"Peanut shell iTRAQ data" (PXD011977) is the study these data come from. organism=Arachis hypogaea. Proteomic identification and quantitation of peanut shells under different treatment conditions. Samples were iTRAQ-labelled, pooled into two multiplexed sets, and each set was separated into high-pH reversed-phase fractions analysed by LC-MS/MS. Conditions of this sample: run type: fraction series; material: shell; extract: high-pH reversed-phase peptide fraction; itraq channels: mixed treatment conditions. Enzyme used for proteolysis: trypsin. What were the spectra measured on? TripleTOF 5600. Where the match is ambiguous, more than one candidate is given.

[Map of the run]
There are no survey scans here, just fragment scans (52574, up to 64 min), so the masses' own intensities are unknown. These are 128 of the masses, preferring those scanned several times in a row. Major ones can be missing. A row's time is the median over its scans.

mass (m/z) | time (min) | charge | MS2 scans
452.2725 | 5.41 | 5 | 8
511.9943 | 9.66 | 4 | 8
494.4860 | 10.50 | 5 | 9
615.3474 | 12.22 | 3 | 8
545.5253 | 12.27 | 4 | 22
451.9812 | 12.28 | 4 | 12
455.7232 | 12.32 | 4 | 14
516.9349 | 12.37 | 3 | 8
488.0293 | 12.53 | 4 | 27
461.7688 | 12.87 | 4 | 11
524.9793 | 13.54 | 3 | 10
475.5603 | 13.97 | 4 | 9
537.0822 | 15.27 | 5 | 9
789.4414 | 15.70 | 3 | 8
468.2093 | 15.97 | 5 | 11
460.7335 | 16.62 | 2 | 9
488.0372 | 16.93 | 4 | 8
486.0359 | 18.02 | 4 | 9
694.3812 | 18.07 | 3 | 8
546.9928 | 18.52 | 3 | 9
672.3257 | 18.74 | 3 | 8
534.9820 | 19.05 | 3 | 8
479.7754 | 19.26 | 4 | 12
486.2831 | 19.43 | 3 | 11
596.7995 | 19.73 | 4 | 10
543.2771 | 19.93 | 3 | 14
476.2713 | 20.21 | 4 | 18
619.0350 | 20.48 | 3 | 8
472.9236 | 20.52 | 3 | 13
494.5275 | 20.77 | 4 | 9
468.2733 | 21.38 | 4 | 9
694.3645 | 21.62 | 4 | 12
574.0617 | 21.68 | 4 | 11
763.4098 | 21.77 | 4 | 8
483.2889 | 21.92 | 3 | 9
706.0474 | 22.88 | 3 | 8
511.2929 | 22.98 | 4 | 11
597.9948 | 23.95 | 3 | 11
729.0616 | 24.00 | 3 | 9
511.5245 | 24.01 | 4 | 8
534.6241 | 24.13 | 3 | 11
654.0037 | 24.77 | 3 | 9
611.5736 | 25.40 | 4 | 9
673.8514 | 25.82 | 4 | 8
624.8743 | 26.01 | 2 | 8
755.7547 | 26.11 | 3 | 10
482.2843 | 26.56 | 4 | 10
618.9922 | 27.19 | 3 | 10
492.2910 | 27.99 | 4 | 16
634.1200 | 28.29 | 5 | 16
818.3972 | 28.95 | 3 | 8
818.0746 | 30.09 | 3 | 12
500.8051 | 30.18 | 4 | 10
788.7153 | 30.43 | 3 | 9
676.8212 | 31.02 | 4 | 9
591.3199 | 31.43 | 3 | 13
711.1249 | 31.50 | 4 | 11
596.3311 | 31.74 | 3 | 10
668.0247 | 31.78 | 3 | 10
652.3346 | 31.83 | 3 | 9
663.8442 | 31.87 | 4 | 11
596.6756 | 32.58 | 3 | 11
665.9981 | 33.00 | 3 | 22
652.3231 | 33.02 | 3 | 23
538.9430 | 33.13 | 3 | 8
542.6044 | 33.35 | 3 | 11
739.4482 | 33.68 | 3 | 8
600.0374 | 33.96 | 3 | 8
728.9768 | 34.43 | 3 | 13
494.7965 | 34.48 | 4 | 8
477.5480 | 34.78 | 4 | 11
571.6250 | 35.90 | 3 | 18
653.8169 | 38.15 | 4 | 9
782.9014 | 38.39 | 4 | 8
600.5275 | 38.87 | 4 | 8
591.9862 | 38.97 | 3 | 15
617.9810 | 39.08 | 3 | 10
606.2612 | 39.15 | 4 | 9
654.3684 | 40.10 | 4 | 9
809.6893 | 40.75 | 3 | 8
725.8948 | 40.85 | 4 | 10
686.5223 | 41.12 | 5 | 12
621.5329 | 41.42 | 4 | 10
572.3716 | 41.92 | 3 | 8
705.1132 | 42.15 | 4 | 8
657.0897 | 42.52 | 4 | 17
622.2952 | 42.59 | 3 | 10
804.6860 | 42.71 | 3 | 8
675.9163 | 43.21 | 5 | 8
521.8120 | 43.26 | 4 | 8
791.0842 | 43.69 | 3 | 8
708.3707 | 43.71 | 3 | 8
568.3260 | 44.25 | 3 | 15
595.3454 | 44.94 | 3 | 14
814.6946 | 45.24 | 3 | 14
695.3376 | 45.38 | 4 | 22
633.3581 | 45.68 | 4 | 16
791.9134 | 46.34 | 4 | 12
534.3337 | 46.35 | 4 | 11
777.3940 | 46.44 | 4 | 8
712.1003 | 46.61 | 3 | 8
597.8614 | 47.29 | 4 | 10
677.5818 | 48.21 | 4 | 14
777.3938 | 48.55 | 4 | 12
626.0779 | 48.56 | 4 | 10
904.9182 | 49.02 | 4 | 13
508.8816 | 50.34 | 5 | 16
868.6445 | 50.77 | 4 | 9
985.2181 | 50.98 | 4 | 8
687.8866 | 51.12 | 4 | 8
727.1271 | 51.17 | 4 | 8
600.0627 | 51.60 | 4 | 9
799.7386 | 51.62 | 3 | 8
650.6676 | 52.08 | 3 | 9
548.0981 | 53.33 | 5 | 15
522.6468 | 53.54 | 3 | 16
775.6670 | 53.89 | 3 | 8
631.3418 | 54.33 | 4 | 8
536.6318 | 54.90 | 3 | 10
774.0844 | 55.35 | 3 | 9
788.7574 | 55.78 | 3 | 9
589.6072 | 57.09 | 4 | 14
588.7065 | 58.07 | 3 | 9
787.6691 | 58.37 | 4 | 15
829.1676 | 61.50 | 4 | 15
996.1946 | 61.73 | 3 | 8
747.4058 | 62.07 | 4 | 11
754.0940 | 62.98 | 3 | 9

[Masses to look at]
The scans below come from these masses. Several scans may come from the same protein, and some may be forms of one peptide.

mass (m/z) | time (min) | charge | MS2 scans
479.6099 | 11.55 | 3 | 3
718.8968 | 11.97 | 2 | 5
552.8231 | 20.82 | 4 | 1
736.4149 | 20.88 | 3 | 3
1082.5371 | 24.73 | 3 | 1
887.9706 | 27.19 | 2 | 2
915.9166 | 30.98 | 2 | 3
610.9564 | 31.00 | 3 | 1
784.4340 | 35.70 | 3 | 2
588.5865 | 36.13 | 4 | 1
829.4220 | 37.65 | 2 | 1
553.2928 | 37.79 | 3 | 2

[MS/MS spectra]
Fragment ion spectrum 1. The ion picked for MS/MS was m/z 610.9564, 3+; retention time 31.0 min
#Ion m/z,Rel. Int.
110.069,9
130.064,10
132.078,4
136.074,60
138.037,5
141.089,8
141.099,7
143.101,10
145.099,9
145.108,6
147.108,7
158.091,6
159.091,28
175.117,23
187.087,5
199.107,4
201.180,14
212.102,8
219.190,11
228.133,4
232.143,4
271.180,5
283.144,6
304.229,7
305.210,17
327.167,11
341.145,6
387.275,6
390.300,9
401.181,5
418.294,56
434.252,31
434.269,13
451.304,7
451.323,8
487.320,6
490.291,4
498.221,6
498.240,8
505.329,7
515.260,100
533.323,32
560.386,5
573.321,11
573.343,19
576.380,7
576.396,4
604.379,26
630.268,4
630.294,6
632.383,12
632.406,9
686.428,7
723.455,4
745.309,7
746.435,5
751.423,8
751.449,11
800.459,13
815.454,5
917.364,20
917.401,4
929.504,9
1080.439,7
Hits:
1. (+304.21)-IWFYGDDDPNER | high
Peak assignments: y4+ (515.260), imm. Y (136.074), b1+ (418.294), imm. W (159.091), b2+ (604.379), y1+ (175.117), y8+ (917.364), b3+ (751.449), a1+ (390.300), y4-NH3+ (498.240), internal PN (212.102), y6+ (745.309), y9+ (1080.439), a2+ (576.380), internal PNE (341.145), y5+ (630.294), y1-NH3+ (158.091), y3-NH3+ (401.181), a3+ (723.455)
Apparently also in the isolation window: (+304.21)-EVVNSAENLGEVLR (3+), giving y3+ (387.275), b2+ (533.323), y5+ (573.343), b4+ (746.435), y8+ (929.504)

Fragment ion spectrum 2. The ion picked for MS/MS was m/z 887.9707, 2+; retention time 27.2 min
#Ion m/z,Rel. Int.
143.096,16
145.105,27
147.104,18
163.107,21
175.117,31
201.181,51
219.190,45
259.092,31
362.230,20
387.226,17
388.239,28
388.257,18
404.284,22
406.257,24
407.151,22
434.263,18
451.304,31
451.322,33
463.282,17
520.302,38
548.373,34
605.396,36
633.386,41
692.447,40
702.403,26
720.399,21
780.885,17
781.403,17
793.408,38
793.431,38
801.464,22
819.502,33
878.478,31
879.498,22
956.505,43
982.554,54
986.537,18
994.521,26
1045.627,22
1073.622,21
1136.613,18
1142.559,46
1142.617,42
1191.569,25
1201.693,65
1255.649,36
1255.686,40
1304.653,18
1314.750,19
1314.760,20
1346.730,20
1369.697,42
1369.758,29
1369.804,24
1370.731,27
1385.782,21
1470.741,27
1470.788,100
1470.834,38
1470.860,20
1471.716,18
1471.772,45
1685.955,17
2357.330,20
Hits:
1. (+304.21)-TGGISVYPFTSSVR | high
Peak assignments: b7+ (982.554), y13+ (1369.697), b4+ (633.386), y11+ (1255.686), b3+ (520.302), y7+ (793.431), a4+ (605.396), b6+ (819.502), y1+ (175.117), b5-H2O+ (702.403), b1+ (406.257), b6-H2O+ (801.464), b2+ (463.282)

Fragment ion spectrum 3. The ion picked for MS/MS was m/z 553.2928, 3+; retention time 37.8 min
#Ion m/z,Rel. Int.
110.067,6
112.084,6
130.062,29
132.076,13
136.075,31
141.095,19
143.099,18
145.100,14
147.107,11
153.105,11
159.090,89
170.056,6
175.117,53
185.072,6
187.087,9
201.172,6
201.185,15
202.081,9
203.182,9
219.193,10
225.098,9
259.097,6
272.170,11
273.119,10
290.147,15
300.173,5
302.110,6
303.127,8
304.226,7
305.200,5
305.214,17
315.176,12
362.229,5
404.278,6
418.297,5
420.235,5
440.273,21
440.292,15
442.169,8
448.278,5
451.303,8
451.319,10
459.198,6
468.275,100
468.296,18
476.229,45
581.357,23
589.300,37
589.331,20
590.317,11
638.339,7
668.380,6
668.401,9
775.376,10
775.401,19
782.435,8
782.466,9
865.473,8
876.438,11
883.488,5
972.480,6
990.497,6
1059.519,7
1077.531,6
Hits:
1. (+304.21)-YISNTWLWDR | high
Peak assignments: b1+ (468.275), imm. W (159.090), y1+ (175.117), y3+ (476.229), y4+ (589.300), imm. Y (136.075), b2+ (581.357), a1+ (440.273), y5+ (775.401), intact tag (305.214), y2+ (290.147), y6+ (876.438), y2-NH3+ (273.119), b3+ (668.401), b4+ (782.435), b5-H2O+ (865.473), y8-H2O+ (1059.519), y3-NH3+ (459.198), y7+ (990.497), y7-H2O+ (972.480), y8+ (1077.531), b5+ (883.488), internal WL (300.173)

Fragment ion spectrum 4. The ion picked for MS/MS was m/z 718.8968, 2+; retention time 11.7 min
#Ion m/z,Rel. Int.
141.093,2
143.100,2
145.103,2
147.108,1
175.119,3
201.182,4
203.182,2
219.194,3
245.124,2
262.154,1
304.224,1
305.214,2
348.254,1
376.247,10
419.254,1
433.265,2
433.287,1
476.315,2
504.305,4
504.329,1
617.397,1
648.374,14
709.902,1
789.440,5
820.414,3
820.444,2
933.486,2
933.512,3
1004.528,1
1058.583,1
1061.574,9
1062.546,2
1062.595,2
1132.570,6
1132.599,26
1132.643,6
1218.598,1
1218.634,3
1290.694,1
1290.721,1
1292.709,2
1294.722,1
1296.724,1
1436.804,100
Hits:
1. (+304.21)-AGALGDSVTVSR | high
Peak assignments: p+ (1436.804), y6+ (648.374), b1+ (376.247), y11+ (1061.574), b6+ (789.440), b3+ (504.305), y1+ (175.119), y8+ (820.414), y9+ (933.512), b2+ (433.265), intact tag (305.214), a3+ (476.315), y2-NH3+ (245.124), b4+ (617.397), p-H2O++ (709.902), b9-H2O+ (1058.583), y2+ (262.154), y10+ (1004.528), a1+ (348.254)

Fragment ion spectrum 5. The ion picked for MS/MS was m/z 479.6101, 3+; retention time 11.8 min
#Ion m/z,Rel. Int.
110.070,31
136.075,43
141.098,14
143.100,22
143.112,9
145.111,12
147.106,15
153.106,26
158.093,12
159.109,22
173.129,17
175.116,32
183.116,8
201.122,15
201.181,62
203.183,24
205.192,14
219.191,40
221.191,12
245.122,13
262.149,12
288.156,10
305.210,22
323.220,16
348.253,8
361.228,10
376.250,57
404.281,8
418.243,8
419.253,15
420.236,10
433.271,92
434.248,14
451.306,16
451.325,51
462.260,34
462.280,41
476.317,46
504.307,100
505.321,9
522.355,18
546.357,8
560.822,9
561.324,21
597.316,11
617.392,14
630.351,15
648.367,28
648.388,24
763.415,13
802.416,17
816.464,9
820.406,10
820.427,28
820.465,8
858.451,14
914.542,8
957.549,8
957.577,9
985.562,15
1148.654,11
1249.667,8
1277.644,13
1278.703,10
The same neutral mass as scan 4, at another charge and at about the same time. Shared peaks include scan 4's b1+, b2+, b3+, b4+, y1+, y2+ and y6+.
Hits:
1. (+304.21)-AGALGDSVTVSR | high
Peak assignments: b3+ (504.307), b2+ (433.271), b1+ (376.250), a3+ (476.317), y1+ (175.116), y6+ (648.367), intact tag (305.210), y6-H2O+ (630.351), b4+ (617.392), y2-NH3+ (245.122), y1-NH3+ (158.093), y2+ (262.149), internal SVT (288.156), a1+ (348.253)

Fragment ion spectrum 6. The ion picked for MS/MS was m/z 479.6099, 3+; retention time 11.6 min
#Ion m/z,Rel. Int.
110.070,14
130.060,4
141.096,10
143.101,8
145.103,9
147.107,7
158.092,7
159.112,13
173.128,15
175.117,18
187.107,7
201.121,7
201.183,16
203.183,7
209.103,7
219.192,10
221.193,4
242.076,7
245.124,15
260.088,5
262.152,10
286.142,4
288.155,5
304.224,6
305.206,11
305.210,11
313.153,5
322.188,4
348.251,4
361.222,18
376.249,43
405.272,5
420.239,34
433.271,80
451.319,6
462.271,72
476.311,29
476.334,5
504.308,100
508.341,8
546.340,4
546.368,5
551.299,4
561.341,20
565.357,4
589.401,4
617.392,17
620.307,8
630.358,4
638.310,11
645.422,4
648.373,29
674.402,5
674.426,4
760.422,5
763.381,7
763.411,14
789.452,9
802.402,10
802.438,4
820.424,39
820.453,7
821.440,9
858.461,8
Same precursor as scan 5 and at about the same time. Shared peaks include that scan's b1+, b2+, b3+, b4+, y1+, y2+ and y6+.
Hits:
1. (+304.21)-AGALGDSVTVSR | high
Peak assignments: b3+ (504.308), b2+ (433.271), y4+ (462.271), b1+ (376.249), y8+ (820.424), a3+ (476.311), y6+ (648.373), y5+ (561.341), y1+ (175.117), y3+ (361.222), b4+ (617.392), y2-NH3+ (245.124), internal SV-CO (159.112), y8-H2O+ (802.402), y2+ (262.152), b6+ (789.452), b7-H2O+ (858.461), internal GDS-H2O (242.076), y1-NH3+ (158.092), internal SV (187.107), y7+ (763.381), internal SVT (288.155), internal GDS (260.088), a2+ (405.272), b5+ (674.402), a1+ (348.251), internal LGD (286.142), y6-H2O+ (630.358), a4+ (589.401)

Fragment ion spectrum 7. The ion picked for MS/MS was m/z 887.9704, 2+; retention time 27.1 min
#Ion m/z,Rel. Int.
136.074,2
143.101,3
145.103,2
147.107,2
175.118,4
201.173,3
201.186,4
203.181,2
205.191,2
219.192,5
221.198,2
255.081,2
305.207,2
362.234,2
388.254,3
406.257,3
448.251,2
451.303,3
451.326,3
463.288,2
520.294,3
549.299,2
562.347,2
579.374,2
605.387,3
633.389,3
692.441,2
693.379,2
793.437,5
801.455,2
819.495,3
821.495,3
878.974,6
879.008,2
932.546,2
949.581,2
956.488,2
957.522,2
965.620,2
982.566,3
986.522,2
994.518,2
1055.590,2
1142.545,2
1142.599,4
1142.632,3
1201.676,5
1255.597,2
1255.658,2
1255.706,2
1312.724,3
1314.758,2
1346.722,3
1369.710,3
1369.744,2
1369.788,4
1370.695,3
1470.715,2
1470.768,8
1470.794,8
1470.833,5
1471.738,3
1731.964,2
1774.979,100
Same precursor as scan 2 and at about the same time. The peaks in common include scan 2's b2+, b3+, b4+, b6+, b7+, y1+, y11+ and y13+.
Hits:
1. (+304.21)-TGGISVYPFTSSVR | high
Peak assignments: p-H2O++ (878.974), y1+ (175.118), y10+ (1142.599), b6+ (819.495), b1+ (406.257), y13+ (1369.710), b3+ (520.294), b4+ (633.389), b7+ (982.566), b2+ (463.288), y8+ (956.488), y11+ (1255.658), y5+ (549.299), imm. Y (136.074), y4+ (448.251)

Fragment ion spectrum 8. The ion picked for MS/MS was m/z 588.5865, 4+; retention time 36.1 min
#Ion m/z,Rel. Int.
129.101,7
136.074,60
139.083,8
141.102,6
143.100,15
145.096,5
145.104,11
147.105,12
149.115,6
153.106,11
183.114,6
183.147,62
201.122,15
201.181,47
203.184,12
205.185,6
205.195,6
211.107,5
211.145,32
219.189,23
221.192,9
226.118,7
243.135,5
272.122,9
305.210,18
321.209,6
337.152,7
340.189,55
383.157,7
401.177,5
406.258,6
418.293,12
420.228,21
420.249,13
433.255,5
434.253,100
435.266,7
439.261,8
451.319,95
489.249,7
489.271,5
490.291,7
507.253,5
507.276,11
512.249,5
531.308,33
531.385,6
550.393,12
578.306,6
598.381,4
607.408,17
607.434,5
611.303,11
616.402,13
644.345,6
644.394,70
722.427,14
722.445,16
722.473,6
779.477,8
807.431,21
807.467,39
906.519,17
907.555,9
Hits:
1. (+304.21)-EPIYVPIEVGDIN(+0.98)GVK(+304.21) | fairly high
Peak assignments: b1+ (434.253), y1+ (451.319), b3+ (644.394), internal PI-CO (183.147), imm. Y (136.074), internal PIE (340.189), b4+ (807.467), b2+ (531.308), internal PI (211.145), y3+ (607.408), b5+ (906.519), y4+ (722.427), a3+ (616.402), y2+ (550.393), internal PIEVGD (611.303), internal VGD (272.122), a1+ (406.258), internal IE (243.135)

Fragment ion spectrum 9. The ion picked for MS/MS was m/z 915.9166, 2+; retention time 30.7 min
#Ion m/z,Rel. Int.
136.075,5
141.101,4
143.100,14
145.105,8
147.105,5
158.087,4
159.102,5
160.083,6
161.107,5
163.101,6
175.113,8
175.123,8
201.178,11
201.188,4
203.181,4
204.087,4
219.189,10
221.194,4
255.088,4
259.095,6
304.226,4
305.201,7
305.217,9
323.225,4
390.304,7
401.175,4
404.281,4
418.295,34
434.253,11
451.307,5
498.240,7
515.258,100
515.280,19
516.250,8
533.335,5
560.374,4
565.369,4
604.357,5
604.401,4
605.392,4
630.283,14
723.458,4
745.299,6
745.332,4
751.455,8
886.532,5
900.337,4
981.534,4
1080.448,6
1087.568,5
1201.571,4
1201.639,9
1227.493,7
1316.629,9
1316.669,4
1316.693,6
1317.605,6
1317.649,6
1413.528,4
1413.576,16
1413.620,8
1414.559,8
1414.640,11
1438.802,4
The same neutral mass as scan 1, at another charge and at about the same time. Recurring here: scan 1's b1+, b3+, y4+, y5+ and y6+.
Hits:
1. (+304.21)-IWFYGDDDPNER | high
Peak assignments: y4+ (515.258), b1+ (418.295), y11+ (1413.576), y5+ (630.283), b8+ (1316.629), b3+ (751.455), y4-NH3+ (498.240), a1+ (390.304), y10+ (1227.493), y6+ (745.299), imm. Y (136.075), a3+ (723.458), b7+ (1201.571), y3-NH3+ (401.175), y8-NH3+ (900.337)

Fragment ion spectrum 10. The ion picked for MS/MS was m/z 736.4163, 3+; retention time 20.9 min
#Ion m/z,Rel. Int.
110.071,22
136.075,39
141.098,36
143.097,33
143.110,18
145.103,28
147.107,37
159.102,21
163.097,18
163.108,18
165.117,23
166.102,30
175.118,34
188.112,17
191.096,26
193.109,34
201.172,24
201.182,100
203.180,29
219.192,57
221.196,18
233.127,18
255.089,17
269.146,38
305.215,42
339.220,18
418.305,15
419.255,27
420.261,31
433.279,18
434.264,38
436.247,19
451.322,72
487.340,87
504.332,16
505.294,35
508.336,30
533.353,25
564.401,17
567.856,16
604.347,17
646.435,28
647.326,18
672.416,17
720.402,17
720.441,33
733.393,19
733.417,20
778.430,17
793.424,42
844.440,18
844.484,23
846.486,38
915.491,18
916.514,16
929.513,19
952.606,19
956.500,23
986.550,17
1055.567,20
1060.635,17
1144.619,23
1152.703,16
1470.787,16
Compared with scan 2, the neutral mass is about 432.30 Da heavier. Shared peaks include scan 2's y1+ and y7+. Moved by the same mass: that scan's b3+ to 952.606 (b4+ here).
Hits:
1. (+304.21)-K(+304.21)TGGISVYPFTSSVR | fairly high
Peak assignments: y7+ (793.424), intact tag (305.215), imm. Y (136.075), y1+ (175.118), b5++ (533.353), y8+ (956.500), y9+ (1055.567), b4+ (952.606), y14+ (1470.787), b6-H2O++ (567.856), b6+ (1152.703)

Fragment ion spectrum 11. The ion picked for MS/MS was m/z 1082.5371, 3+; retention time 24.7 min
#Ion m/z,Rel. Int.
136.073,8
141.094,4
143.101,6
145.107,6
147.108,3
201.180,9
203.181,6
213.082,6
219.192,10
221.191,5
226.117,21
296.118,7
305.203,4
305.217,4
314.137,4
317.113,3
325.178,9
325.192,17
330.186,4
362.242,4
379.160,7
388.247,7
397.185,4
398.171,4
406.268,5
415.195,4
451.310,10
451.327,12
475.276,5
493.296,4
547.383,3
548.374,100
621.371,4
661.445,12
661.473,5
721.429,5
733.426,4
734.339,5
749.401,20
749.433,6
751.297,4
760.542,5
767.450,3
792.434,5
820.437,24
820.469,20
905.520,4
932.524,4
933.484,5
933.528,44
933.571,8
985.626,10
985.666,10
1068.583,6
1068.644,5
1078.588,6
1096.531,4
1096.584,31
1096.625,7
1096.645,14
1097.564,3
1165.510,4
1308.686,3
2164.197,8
Hits:
1. (+304.21)-TSQQALYPDTTYGVDSGGDPQVIPK(+304.21) | fairly high
Peak assignments: y2+ (548.374), b6+ (933.528), b7+ (1096.584), b5+ (820.437), internal PQ (226.117), b4+ (749.401), y3+ (661.445), y1+ (451.327), y6+ (985.626), b7-H2O+ (1078.588), b2-H2O+ (475.276), b1+ (406.268), b2+ (493.296), internal SQQA (415.195), b9+ (1308.686)

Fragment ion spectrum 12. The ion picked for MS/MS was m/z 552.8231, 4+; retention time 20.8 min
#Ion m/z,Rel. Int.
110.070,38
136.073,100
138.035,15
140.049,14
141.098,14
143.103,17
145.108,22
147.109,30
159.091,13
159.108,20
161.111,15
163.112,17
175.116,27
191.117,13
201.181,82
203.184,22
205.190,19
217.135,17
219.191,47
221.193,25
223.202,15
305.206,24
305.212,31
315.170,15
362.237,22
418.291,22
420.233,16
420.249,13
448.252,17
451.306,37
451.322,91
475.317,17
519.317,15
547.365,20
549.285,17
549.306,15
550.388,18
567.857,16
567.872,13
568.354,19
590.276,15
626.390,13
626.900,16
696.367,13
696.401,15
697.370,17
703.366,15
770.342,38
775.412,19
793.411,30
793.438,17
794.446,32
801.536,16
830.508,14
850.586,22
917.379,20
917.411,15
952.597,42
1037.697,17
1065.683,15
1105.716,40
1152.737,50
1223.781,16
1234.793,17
Hits:
1. (+304.21)-K(+304.21)TGGISVYPFTSSVR as its M+1 isotope | high
Peak assignments: imm. Y (136.073), b6+ (1152.737), b4+ (952.597), intact tag (305.212), y7+ (793.411), y1+ (175.116), y7-H2O+ (775.412), b6-NH3++ (568.354), y4+ (448.252), y6+ iso1 (697.370), b6-H2O++ (567.857), y5+ (549.306), b5+ (1065.683), b7++ (626.390), y6+ (696.367)

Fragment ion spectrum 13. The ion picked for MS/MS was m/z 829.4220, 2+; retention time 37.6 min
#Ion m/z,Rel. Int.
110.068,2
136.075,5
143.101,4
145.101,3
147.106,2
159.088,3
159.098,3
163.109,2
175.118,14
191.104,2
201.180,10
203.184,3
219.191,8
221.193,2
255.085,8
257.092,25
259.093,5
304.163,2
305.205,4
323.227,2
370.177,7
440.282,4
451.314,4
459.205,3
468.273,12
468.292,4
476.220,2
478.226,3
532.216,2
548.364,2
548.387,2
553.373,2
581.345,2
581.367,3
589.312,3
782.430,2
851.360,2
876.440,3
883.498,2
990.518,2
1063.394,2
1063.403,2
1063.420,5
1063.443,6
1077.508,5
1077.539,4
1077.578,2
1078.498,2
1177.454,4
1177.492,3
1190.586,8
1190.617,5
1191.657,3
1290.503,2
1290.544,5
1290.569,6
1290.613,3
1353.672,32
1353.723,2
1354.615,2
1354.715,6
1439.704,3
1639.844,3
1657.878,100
Same neutral mass as scan 3, at another charge and at about the same time. Shared peaks include scan 3's b2+, b4+, b5+, y1+, y3+, y4+, y6+ and y8+.
Hits:
1. (+304.21)-YISNTWLWDR | high
Peak assignments: y1+ (175.118), b1+ (468.273), y9+ (1190.586), y8+ (1077.508), imm. Y (136.075), a1+ (440.282), b2+ (581.367), y6+ (876.440), y4+ (589.312), y3-NH3+ (459.205), y3+ (476.220), a2+ (553.373), b4+ (782.430), b5+ (883.498)

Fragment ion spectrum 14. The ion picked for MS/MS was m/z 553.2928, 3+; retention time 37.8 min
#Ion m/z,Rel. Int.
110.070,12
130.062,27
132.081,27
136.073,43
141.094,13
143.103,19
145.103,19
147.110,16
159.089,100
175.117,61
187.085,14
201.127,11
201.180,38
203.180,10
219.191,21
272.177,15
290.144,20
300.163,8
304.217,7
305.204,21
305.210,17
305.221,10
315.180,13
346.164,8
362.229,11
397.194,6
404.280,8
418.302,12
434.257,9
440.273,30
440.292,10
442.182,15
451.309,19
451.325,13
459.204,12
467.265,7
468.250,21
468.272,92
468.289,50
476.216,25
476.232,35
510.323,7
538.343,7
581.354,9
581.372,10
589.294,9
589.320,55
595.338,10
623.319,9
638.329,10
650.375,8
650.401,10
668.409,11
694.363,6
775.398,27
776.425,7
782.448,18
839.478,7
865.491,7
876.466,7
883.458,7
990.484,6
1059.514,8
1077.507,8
The same precursor as scan 3 and at about the same time. The peaks in common include that scan's b2+, b4+, y1+, y2+, y3+, y5+, y7+ and y8+.
Hits:
1. (+304.21)-YISNTWLWDR | high
Peak assignments: imm. W (159.089), b1+ (468.272), y1+ (175.117), y4+ (589.320), imm. Y (136.073), y3+ (476.232), a1+ (440.273), y5+ (775.398), y2+ (290.144), b4+ (782.448), y3-NH3+ (459.204), b2+ (581.354), b3-H2O+ (650.375), y8+ (1077.507), y8-H2O+ (1059.514), y7+ (990.484)

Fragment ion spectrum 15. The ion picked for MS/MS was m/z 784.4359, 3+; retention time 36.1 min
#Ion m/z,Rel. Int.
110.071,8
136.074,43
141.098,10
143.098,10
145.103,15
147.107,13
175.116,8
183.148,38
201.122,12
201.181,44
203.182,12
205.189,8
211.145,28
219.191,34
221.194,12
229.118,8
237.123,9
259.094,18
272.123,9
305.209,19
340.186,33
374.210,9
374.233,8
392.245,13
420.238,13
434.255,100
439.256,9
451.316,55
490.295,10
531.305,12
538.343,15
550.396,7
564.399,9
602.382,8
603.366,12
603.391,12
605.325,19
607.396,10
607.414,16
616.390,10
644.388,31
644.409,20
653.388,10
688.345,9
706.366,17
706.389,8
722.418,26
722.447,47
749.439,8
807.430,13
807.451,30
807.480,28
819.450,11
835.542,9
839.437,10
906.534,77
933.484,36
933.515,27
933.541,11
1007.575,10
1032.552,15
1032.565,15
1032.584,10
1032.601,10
Same neutral mass as scan 8, at another charge and at about the same time. The peaks in common include scan 8's b1+, b2+, b3+, b4+, b5+, y1+, y2+ and y3+.
Hits:
1. (+304.21)-EPIYVPIEVGDIN(+0.98)GVK(+304.21) | high
Peak assignments: b1+ (434.255), b5+ (906.534), y1+ (451.316), y4+ (722.447), imm. Y (136.074), internal PIE (340.186), b3+ (644.388), b4+ (807.451), y6-NH3+ (933.515), y3+ (607.414), b2+ (531.305), y7+ (1007.575), a3+ (616.390), internal PIY (374.210), internal VGD (272.123), internal VPIE (439.256), y2+ (550.396)

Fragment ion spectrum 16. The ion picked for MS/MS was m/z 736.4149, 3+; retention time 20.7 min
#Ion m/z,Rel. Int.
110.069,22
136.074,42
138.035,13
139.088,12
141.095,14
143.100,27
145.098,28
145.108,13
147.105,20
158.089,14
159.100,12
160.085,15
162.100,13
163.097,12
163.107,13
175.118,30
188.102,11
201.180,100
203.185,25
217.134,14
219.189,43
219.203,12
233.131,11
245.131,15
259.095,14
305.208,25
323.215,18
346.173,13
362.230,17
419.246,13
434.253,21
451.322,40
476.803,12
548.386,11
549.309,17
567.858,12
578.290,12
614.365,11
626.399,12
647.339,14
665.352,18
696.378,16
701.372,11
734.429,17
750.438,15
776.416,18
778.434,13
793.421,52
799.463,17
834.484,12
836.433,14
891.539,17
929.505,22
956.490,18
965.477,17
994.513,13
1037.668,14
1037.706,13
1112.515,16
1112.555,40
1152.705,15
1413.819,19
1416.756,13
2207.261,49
Same precursor as scan 10 and at about the same time. Recurring here: scan 10's b6+, y1+, y7+ and y8+.
Hits:
1. (+304.21)-K(+304.21)TGGISVYPFTSSVR | high
Peak assignments: y7+ (793.421), p+ (2207.261), imm. Y (136.074), y1+ (175.118), y8+ (956.490), y5+ (549.309), y6+ (696.378), b6+ (1152.705), b4++ (476.803), b7++ (626.399), b6-H2O++ (567.858)

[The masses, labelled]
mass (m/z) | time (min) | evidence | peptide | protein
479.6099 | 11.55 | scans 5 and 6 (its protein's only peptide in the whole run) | (+304.21)-AGALGDSVTVSR | 60S ribosomal protein (A0A444YJU5) (rests on one peptide)
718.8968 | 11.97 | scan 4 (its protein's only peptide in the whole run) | (+304.21)-AGALGDSVTVSR | 60S ribosomal protein (A0A444YJU5) (rests on one peptide)
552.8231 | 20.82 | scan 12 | (+304.21)-K(+304.21)TGGISVYPFTSSVR as its M+1 isotope | Presequence protease 1/mitochondrial (A0A444XKJ4)
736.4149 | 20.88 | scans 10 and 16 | (+304.21)-K(+304.21)TGGISVYPFTSSVR | Presequence protease 1/mitochondrial (A0A444XKJ4)
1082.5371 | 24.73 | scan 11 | (+304.21)-TSQQALYPDTTYGVDSGGDPQVIPK(+304.21) | Presequence protease 1/mitochondrial (A0A444XKJ4)
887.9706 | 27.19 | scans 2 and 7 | (+304.21)-TGGISVYPFTSSVR | Presequence protease 1/mitochondrial (A0A444XKJ4)
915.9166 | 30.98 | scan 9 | (+304.21)-IWFYGDDDPNER | Presequence protease 1/mitochondrial (A0A444XKJ4)
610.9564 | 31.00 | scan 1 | (+304.21)-IWFYGDDDPNER | Presequence protease 1/mitochondrial (A0A444XKJ4)
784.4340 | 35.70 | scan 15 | (+304.21)-EPIYVPIEVGDIN(+0.98)GVK(+304.21) | Presequence protease 1/mitochondrial (A0A444XKJ4)
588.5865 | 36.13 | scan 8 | (+304.21)-EPIYVPIEVGDIN(+0.98)GVK(+304.21) | Presequence protease 1/mitochondrial (A0A444XKJ4)
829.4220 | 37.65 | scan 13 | (+304.21)-YISNTWLWDR | Presequence protease 1/mitochondrial (A0A444XKJ4)
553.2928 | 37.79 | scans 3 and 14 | (+304.21)-YISNTWLWDR | Presequence protease 1/mitochondrial (A0A444XKJ4)

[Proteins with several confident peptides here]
- Scans 1, 2, 3, 7, 8, 9, 10, 11, 12, 13, 14, 15 and 16: 6 peptides of Presequence protease 1/mitochondrial (Ahy_B09g096399, A0A444XKJ4). These scans cover residues 282-306, 327-338, 638-653, 711-725 and 927-936 of its 1085 residues.